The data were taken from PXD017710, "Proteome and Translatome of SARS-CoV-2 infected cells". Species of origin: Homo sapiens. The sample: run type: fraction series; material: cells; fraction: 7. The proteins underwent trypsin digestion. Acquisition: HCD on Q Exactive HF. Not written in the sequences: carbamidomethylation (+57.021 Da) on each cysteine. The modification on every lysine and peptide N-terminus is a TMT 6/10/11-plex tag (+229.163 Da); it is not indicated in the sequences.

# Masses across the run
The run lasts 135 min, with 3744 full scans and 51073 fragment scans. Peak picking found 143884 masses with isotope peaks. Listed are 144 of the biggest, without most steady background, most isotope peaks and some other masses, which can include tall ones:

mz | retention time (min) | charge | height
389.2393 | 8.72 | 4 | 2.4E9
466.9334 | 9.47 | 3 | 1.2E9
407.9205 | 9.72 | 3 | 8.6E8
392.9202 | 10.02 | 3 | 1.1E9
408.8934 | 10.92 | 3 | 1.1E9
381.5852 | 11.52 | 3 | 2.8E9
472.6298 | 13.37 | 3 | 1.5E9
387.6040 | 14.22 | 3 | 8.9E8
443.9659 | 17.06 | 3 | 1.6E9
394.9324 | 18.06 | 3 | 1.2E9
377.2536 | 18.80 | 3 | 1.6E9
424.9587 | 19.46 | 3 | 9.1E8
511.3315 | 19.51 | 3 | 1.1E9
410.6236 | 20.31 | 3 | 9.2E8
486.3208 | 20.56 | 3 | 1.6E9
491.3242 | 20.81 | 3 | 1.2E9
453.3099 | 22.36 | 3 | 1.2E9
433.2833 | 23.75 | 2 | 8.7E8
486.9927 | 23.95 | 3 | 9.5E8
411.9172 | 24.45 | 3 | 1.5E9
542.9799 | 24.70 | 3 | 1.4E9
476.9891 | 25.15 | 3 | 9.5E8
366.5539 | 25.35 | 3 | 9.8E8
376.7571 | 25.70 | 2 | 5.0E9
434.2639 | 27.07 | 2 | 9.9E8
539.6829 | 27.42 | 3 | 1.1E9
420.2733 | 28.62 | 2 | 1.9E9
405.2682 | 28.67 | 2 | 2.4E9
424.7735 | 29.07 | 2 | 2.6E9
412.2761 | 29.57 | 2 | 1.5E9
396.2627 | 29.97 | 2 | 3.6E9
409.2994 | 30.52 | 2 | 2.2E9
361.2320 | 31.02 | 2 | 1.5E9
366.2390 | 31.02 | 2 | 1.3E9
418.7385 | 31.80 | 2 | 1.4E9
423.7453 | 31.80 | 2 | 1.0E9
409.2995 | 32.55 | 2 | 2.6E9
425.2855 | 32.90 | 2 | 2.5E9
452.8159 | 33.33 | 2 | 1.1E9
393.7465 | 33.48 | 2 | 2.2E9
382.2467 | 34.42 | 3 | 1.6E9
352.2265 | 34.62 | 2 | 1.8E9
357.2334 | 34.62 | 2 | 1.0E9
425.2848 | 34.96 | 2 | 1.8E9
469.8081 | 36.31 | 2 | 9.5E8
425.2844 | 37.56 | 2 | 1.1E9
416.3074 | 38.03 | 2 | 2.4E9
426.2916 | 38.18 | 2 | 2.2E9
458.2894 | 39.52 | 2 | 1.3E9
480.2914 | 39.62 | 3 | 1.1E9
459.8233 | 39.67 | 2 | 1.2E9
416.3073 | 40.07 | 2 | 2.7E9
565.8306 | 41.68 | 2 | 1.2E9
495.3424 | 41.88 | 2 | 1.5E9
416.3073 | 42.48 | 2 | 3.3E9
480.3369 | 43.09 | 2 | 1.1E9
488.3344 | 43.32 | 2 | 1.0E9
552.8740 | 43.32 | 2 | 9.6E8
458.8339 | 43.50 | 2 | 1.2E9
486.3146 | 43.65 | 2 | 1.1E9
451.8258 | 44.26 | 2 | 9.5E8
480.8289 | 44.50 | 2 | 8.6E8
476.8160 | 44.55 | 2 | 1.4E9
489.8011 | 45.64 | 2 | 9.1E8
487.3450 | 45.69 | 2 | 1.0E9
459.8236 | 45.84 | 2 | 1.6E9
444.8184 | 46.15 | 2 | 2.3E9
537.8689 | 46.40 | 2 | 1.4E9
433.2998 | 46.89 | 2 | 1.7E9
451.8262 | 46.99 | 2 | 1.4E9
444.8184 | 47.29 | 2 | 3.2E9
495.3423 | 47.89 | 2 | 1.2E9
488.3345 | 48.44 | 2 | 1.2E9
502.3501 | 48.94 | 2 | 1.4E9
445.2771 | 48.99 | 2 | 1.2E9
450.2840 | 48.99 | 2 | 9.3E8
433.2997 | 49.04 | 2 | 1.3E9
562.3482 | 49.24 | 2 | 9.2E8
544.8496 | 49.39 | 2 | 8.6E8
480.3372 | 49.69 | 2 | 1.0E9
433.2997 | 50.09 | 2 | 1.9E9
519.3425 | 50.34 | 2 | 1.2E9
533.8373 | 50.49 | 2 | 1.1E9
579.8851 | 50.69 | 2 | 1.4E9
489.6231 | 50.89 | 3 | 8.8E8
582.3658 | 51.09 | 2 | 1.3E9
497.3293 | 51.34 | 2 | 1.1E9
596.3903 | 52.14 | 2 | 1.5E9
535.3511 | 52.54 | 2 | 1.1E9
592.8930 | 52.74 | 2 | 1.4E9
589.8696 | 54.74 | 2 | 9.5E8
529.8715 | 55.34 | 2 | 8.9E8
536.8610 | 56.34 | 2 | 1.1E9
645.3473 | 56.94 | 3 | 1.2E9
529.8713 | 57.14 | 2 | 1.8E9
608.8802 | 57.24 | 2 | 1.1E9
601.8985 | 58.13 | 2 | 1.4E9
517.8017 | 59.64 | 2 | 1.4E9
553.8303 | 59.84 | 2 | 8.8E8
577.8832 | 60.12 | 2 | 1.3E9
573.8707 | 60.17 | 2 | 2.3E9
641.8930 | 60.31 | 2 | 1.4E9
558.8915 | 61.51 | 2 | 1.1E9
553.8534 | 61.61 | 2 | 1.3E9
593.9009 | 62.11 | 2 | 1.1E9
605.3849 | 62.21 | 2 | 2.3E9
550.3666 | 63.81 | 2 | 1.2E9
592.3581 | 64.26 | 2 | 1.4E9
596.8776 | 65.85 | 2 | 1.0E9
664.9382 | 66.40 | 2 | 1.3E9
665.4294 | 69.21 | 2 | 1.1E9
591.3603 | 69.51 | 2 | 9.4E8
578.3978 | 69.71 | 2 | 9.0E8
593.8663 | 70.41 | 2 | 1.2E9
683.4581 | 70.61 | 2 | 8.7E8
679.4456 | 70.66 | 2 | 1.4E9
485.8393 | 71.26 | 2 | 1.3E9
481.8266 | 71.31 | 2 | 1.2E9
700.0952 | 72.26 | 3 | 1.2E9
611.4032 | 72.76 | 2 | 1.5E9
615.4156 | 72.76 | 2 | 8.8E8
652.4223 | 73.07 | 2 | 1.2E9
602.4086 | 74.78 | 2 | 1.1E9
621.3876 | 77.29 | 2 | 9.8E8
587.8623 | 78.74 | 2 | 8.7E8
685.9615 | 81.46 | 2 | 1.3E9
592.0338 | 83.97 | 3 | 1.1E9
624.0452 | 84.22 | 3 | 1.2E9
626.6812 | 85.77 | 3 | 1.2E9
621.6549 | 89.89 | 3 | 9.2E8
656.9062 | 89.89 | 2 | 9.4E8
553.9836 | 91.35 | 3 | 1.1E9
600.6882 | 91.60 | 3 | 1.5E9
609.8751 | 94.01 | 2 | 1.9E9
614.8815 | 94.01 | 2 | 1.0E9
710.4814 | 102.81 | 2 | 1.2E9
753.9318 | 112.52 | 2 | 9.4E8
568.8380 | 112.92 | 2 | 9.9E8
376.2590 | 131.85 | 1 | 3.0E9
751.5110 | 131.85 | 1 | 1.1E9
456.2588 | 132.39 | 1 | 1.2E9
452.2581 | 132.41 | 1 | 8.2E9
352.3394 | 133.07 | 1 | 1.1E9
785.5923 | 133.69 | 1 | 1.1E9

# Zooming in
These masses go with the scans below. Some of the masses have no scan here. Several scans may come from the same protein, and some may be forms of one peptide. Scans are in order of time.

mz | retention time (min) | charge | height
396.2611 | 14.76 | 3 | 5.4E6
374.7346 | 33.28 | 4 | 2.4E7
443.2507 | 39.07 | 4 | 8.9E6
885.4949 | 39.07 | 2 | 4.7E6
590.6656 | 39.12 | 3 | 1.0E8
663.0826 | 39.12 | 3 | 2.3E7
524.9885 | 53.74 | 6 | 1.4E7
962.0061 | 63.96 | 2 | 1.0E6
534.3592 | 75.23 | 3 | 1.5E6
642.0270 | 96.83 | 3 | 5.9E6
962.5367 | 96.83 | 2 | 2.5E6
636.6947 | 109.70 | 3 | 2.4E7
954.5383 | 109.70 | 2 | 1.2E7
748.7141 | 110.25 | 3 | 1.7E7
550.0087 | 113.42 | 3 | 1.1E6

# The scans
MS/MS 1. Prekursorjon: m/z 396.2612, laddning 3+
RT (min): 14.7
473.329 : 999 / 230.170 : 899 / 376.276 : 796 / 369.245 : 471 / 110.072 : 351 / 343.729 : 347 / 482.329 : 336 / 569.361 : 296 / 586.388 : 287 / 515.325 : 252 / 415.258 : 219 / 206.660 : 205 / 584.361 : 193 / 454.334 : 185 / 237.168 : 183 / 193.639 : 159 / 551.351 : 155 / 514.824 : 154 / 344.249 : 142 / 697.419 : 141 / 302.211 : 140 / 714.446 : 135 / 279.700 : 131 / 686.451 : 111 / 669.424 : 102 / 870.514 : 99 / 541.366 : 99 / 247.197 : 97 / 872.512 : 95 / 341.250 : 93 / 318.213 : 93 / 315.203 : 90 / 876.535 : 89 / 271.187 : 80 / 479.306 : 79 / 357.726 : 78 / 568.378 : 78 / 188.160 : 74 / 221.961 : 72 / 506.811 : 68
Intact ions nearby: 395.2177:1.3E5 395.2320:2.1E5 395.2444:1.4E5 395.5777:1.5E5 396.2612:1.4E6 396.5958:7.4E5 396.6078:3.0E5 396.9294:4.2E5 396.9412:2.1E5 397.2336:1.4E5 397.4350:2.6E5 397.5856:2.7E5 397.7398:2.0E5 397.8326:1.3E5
Match: RTGAVPK, 85%
From: Pogo transposable element with KRAB domain (POGK, Q9P215)
Annotated peaks: 193.639 b1²⁺, 230.170 intact tag, 237.168 y2²⁺, 357.726 b5²⁺, 376.276 y1, 473.329 y2, 686.451 a5, 697.419 b5-NH3, 714.446 b5

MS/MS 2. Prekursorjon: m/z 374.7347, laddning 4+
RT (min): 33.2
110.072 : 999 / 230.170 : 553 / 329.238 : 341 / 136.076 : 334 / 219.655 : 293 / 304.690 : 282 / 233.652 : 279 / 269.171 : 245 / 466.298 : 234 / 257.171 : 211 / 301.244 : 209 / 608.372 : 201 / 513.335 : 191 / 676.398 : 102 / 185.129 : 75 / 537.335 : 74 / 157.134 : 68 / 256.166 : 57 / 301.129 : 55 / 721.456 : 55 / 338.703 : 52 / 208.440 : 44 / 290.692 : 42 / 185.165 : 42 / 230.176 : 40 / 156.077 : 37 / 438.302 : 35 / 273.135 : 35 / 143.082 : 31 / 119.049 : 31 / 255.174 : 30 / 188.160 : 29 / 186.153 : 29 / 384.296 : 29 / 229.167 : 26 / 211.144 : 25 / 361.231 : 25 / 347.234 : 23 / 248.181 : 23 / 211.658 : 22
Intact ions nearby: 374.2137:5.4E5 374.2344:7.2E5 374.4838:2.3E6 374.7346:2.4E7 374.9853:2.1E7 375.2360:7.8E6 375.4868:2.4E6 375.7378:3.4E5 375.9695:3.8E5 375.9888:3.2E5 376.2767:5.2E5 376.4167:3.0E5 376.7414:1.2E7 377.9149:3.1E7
Match: VHAALVYHK, 99%
From: Nuclear inhibitor of protein phosphatase 1 (PPP1R8, Q12972)
Annotated peaks: 110.072 imm. H, 136.076 imm. Y, 143.082 int AA, 157.134 int AL-CO, 185.129 int AL, 230.170 intact tag, 233.652 b2²⁺, 256.166 int AAL, 257.171 y2²⁺, 269.171 b3²⁺, 273.135 int YH-CO, 301.129 int YH, 301.244 a1, 304.690 b4²⁺, 329.238 b1, 338.703 y3²⁺, 361.231 b5²⁺, 438.302 a2, 466.298 b2, 513.335 y2, 537.335 b3, 608.372 b4, 676.398 y3, 721.456 b5

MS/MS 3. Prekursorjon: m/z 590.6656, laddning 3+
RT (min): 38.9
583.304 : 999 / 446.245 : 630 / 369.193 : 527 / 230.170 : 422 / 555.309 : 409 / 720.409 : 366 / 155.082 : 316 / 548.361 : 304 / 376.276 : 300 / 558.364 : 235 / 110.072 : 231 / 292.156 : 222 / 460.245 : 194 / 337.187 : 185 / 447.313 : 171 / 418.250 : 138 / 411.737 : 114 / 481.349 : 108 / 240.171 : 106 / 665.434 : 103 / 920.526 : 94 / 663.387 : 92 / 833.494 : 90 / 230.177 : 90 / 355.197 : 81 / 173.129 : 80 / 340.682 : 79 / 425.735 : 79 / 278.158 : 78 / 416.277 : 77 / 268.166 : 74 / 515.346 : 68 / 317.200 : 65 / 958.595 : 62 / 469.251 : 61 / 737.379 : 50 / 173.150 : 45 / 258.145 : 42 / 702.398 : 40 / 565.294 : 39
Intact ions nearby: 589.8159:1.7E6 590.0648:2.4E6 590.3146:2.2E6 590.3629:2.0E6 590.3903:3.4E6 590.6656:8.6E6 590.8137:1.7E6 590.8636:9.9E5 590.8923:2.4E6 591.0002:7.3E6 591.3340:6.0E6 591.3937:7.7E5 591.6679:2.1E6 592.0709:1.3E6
Match: SEHPGLSIGDTAK, 99%
From: High mobility group protein B2 (HMGB2, P26583)
Annotated peaks: 110.072 imm. H, 155.082 int PG, 230.170 intact tag, 258.145 int GLS, 268.166 int PGL, 292.156 b3²⁺, 317.200 b1, 340.682 b4²⁺, 355.197 int PGLS, 369.193 b5²⁺, 376.276 y1, 418.250 a2, 425.735 b6²⁺, 446.245 b2, 447.313 y2, 460.245 b7-H2O²⁺, 469.251 b7²⁺, 548.361 y3, 555.309 a3, 565.294 b3-H2O, 583.304 b3, 663.387 y4, 702.398 y5-H2O, 720.409 y5, 737.379 b5, 833.494 y6, 920.526 y7

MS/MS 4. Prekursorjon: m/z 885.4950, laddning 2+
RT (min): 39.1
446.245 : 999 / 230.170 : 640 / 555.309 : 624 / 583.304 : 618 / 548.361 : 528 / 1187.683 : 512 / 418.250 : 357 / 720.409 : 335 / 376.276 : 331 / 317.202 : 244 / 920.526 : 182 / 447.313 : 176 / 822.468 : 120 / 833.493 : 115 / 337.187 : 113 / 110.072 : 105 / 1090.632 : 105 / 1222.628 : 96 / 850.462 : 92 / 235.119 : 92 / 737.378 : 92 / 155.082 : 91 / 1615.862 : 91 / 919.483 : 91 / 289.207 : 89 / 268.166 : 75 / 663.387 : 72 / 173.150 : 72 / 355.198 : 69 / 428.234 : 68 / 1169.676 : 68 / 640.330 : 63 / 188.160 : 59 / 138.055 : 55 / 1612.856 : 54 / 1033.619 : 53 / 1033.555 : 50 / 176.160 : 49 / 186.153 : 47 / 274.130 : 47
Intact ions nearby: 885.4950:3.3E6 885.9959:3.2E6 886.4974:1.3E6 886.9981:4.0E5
Same neutral mass as scan 3, in a different charge state and at about the same time. Recurring here: that scan's b5, y1, y2, y3, y4, y5, y6 and y7.
Match: SEHPGLSIGDTAK, 99%
From: High mobility group protein B2 (HMGB2, P26583)
Annotated peaks: 110.072 imm. H, 155.082 int PG, 230.170 intact tag, 235.119 int HP, 268.166 int PGL, 289.207 a1, 317.202 b1, 355.198 int PGLS, 376.276 y1, 418.250 a2, 428.234 b2-H2O, 446.245 b2, 447.313 y2, 548.361 y3, 555.309 a3, 583.304 b3, 663.387 y4, 720.409 y5, 737.378 b5, 822.468 a6, 833.493 y6, 850.462 b6, 919.483 b7-H2O, 920.526 y7, 1090.632 y9, 1169.676 y10-H2O, 1187.683 y10, 1222.628 b10

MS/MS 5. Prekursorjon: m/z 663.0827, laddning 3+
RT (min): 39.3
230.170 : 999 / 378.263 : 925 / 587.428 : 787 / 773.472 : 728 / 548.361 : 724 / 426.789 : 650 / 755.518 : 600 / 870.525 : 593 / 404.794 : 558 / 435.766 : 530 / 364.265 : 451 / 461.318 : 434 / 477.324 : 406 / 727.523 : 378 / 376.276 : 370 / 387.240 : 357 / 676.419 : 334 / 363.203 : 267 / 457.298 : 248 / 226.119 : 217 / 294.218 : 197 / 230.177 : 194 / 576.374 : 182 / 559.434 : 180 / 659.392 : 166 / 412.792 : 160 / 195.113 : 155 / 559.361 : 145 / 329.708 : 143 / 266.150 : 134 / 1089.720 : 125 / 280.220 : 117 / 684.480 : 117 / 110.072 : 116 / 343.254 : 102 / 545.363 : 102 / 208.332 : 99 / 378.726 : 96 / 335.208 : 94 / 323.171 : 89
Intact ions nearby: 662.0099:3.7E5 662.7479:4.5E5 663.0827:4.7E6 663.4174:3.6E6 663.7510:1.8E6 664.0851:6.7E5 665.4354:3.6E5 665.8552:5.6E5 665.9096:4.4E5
Match: KPAPPPAPPQATK, 99%
From: Zinc finger CCCH domain-containing protein 18 (ZC3H18, Q86VM9)
Annotated peaks: 195.113 int PP, 226.119 int PQ, 230.170 intact tag, 266.150 int PAP, 294.218 b1²⁺, 323.171 int PPQ, 329.708 y4-H2O²⁺, 363.203 int PAPP, 376.276 y1, 378.263 b3²⁺, 378.726 y5-NH3²⁺, 387.240 y5²⁺, 426.789 b4²⁺, 435.766 y6²⁺, 477.324 y2, 548.361 y3, 559.361 b7²⁺, 559.434 a1, 587.428 b1, 659.392 y4-NH3, 676.419 y4, 684.480 b2, 727.523 a3, 755.518 b3, 773.472 y5, 870.525 y6

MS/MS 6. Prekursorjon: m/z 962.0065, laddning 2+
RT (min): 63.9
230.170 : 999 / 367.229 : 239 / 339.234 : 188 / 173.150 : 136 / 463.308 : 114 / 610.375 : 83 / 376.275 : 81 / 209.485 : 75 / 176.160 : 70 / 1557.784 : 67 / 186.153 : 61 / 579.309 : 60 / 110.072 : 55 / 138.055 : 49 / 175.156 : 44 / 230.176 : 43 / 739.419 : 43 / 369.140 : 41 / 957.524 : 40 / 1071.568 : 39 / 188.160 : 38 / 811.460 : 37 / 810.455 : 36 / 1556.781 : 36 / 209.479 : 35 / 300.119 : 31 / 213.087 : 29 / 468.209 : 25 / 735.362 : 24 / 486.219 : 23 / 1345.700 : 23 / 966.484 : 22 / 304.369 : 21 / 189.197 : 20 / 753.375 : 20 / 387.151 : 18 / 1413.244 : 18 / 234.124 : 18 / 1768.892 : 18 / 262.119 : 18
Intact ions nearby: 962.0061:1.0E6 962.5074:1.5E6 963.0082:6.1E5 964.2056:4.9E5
Match: HPDSSVNFAEFSK, 99%
From: High mobility group protein B2 (HMGB2, P26583)
Annotated peaks: 110.072 imm. H, 230.170 intact tag, 300.119 int PDS, 339.234 a1, 367.229 b1, 376.275 y1, 387.151 int PDSS, 463.308 y2, 486.219 int PDSSV, 579.309 b3, 610.375 y3, 735.362 b5-H2O, 739.419 y4, 753.375 b5, 810.455 y5, 811.460 y5 13C, 957.524 y6, 966.484 b7, 1071.568 y7, 1556.781 y12, 1557.784 y12 13C

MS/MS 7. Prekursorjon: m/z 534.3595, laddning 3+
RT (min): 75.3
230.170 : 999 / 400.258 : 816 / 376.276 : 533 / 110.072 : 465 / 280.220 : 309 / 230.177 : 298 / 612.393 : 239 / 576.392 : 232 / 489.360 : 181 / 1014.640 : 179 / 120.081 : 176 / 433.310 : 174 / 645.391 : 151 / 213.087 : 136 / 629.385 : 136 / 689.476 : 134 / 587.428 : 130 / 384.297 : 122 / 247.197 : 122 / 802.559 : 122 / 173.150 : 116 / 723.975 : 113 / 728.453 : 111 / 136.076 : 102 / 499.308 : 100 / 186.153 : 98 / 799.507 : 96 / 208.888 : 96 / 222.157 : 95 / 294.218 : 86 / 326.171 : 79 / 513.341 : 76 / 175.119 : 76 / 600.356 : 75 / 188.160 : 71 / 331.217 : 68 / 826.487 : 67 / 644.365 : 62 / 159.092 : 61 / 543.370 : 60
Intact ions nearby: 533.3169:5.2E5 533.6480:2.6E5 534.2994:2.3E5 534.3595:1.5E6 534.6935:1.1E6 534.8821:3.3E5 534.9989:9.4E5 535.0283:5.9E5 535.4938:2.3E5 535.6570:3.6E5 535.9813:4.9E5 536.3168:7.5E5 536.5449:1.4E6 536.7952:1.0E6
Match: KPDILSIK, 99%
From: Protein downstream neighbor of Son (DONSON, Q9NYP3)
Annotated peaks: 230.170 intact tag, 294.218 b1²⁺, 326.171 int PDI, 376.276 y1, 400.258 b3²⁺, 489.360 y2, 499.308 y7-NH3²⁺, 513.341 b5²⁺, 576.392 y3, 587.428 b1, 689.476 y4, 799.507 b3, 802.559 y5, 1014.640 y7

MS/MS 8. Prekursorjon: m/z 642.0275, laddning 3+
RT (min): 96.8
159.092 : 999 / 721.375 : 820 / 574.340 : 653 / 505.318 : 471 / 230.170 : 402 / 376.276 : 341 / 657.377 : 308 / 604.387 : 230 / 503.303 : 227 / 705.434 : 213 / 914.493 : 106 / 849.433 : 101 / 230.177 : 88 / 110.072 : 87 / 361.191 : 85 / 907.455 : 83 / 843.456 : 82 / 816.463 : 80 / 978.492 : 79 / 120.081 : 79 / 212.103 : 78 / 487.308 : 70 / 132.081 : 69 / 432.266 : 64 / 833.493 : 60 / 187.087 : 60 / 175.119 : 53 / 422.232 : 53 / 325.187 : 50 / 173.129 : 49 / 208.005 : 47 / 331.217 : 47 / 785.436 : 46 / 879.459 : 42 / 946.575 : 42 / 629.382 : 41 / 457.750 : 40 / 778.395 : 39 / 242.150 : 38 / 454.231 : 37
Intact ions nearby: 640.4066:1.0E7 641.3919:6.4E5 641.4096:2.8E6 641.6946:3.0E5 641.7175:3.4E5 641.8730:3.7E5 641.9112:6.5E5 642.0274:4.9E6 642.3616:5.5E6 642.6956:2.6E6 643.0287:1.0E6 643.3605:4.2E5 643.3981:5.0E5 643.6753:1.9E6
Match: TTAAM(ox)WALQTVEK, 99%
From: Transmembrane protein 205 (TMEM205, Q6UW68)
Annotated peaks: 159.092 imm. W, 230.170 intact tag, 242.150 int LQ, 331.217 b1, 376.276 y1, 432.266 b2, 487.308 y2-H2O, 503.303 b3, 505.318 y2, 574.340 b4, 604.387 y3, 657.377 b5-CH4SO, 705.434 y4, 721.375 b5, 816.463 y5-NH3, 833.493 y5, 843.456 b6-CH4SO, 879.459 a6, 907.455 b6, 914.493 b7-CH4SO, 946.575 y6, 978.492 b7

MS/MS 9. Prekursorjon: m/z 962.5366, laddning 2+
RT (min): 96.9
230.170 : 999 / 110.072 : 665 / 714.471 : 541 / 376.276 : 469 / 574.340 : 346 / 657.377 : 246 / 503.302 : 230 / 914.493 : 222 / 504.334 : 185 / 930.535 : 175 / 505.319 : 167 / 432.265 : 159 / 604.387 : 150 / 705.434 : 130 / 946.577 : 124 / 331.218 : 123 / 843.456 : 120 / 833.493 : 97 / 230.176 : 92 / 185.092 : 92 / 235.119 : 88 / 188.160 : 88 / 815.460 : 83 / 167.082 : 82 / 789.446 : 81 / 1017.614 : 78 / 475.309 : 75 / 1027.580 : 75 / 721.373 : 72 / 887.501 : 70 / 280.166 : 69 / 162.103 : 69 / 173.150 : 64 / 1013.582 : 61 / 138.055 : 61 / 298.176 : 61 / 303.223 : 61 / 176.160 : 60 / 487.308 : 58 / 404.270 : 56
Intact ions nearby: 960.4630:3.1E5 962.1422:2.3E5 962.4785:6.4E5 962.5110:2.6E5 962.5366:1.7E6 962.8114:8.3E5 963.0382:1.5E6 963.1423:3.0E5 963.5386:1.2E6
Same neutral mass as scan 8, at another charge and at about the same time. Recurring here: scan 8's b4, b5, y1, y2, y3, y4, y5 and y6.
Match: TTAAM(ox)WALQTVEK, 99%
From: Transmembrane protein 205 (TMEM205, Q6UW68)
Annotated peaks: 230.170 intact tag, 303.223 a1, 331.218 b1, 376.276 y1, 404.270 a2, 432.265 b2, 475.309 a3, 487.308 y2-H2O, 503.302 b3, 505.319 y2, 574.340 b4, 604.387 y3, 657.377 b5-CH4SO, 705.434 y4, 721.373 b5, 833.493 y5, 843.456 b6-CH4SO, 914.493 b7-CH4SO, 930.535 p-CH4SO²⁺, 946.577 y6, 1017.614 y7, 1027.580 b8-CH4SO

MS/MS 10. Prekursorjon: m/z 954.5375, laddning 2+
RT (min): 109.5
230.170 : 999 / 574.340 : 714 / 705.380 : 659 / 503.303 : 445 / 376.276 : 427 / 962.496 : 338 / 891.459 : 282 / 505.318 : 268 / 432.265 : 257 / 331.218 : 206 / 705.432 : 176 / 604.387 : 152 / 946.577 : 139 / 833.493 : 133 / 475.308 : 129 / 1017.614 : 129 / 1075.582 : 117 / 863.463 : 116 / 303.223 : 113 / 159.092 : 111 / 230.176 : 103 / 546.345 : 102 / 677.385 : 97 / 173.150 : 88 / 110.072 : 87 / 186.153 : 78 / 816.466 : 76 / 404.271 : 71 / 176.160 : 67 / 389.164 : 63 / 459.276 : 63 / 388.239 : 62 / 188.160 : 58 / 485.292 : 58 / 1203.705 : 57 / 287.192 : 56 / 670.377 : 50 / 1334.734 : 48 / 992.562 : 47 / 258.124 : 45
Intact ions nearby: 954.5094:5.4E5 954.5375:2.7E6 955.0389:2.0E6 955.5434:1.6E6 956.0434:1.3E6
Compared with scan 9, the neutral mass is about 16.00 Da lighter. Recurring here: that scan's b4, y1, y2, y3, y4, y5, y6 and y7. Shifted by that mass: that scan's b5 to 705.380.
Match: TTAAMWALQTVEK, 99%
From: Transmembrane protein 205 (TMEM205, Q6UW68)
Annotated peaks: 159.092 imm. W, 230.170 intact tag, 258.124 int WA, 303.223 a1, 331.218 b1, 376.276 y1, 389.164 int AMW, 404.271 a2, 432.265 b2, 475.308 a3, 485.292 b3-H2O, 503.303 b3, 505.318 y2, 546.345 a4, 574.340 b4, 604.387 y3, 677.385 a5, 705.380 b5, 705.432 y4, 816.466 y5-NH3, 833.493 y5, 863.463 a6, 891.459 b6, 946.577 y6, 962.496 b7, 1017.614 y7, 1075.582 b8, 1334.734 y9

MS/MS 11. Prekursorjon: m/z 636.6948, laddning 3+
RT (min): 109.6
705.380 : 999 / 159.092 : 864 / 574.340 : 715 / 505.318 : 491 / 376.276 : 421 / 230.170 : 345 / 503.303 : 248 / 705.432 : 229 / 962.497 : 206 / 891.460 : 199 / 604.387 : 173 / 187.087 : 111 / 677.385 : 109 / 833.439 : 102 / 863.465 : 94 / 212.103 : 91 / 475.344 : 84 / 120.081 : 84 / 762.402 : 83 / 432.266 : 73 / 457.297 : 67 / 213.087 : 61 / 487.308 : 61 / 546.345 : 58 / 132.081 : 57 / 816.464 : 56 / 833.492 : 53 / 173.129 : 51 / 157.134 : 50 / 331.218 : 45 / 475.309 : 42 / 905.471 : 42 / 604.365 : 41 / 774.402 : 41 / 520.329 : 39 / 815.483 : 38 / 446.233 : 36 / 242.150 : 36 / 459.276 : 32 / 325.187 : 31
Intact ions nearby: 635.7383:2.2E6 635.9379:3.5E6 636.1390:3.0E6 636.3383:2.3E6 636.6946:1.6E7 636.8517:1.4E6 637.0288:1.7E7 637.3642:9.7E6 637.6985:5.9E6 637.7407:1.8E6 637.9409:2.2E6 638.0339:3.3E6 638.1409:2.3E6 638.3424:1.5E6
Same neutral mass as scan 10, at another charge and at about the same time. The peaks in common include that scan's b5, b6, b7, y1, y2, y3, y4 and y5.
Match: TTAAMWALQTVEK, 99%
From: Transmembrane protein 205 (TMEM205, Q6UW68)
Annotated peaks: 159.092 imm. W, 230.170 intact tag, 242.150 int LQ, 331.218 b1, 376.276 y1, 432.266 b2, 475.309 a3, 487.308 y2-H2O, 503.303 b3, 505.318 y2, 546.345 a4, 574.340 b4, 604.387 y3, 677.385 a5, 705.380 b5, 705.432 y4, 815.483 y5-H2O, 816.464 y5-NH3, 833.492 y5, 863.465 a6, 891.460 b6, 962.497 b7

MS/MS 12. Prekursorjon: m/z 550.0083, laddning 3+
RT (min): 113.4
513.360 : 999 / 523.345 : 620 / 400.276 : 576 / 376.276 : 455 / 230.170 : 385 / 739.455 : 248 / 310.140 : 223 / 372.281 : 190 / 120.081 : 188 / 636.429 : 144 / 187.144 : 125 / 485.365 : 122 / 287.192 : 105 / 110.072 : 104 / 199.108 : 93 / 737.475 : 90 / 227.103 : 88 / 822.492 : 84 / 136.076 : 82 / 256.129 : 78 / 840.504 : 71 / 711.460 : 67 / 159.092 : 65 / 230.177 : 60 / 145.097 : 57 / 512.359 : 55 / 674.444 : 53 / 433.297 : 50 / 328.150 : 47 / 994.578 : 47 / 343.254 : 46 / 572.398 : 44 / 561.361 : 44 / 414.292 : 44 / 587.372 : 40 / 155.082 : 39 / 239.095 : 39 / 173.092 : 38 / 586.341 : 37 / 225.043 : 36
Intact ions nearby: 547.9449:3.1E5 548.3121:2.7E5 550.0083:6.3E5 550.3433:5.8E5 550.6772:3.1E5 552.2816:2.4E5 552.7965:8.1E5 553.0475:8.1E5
Match: GIIPETATLFK, 99%
From: Phosphatidylinositol 3-kinase catalytic subunit type 3 (PIK3C3, Q8NEB9)
Annotated peaks: 120.081 imm. F, 145.097 int TA-CO, 155.082 int TA-H2O, 173.092 int TA, 199.108 int PE-CO, 227.103 int PE, 230.170 intact tag, 287.192 b1, 310.140 int PET-H2O, 328.150 int PET, 372.281 a2, 376.276 y1, 400.276 b2, 485.365 a3, 513.360 b3, 523.345 y2, 636.429 y3, 711.460 a5, 737.475 y4, 739.455 b5, 822.492 b6-H2O, 840.504 b6, 994.578 b8-H2O

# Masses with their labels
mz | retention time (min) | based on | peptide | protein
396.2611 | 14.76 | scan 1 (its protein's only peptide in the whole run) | RTGAVPK | POGK (rests on one peptide)
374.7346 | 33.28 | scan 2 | VHAALVYHK | PPP1R8
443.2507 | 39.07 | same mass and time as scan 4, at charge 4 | SEHPGLSIGDTAK | HMGB2
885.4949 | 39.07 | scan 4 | SEHPGLSIGDTAK | HMGB2
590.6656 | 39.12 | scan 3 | SEHPGLSIGDTAK | HMGB2
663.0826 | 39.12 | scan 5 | KPAPPPAPPQATK | ZC3H18
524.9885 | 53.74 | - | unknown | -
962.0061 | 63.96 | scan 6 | HPDSSVNFAEFSK | HMGB2
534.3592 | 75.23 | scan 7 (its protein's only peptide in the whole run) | KPDILSIK | DONSON (rests on one peptide)
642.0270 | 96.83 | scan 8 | TTAAM(ox)WALQTVEK | TMEM205
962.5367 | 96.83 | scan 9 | TTAAM(ox)WALQTVEK | TMEM205
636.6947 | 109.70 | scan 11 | TTAAMWALQTVEK | TMEM205
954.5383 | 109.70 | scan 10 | TTAAMWALQTVEK | TMEM205
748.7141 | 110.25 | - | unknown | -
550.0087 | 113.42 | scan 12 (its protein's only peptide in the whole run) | GIIPETATLFK | PIK3C3 (rests on one peptide)

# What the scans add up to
- Scans 3, 4 and 6: 2 peptides of High mobility group protein B2 (HMGB2, P26583). These scans cover residues 31-43 and 115-127 of its 209 residues.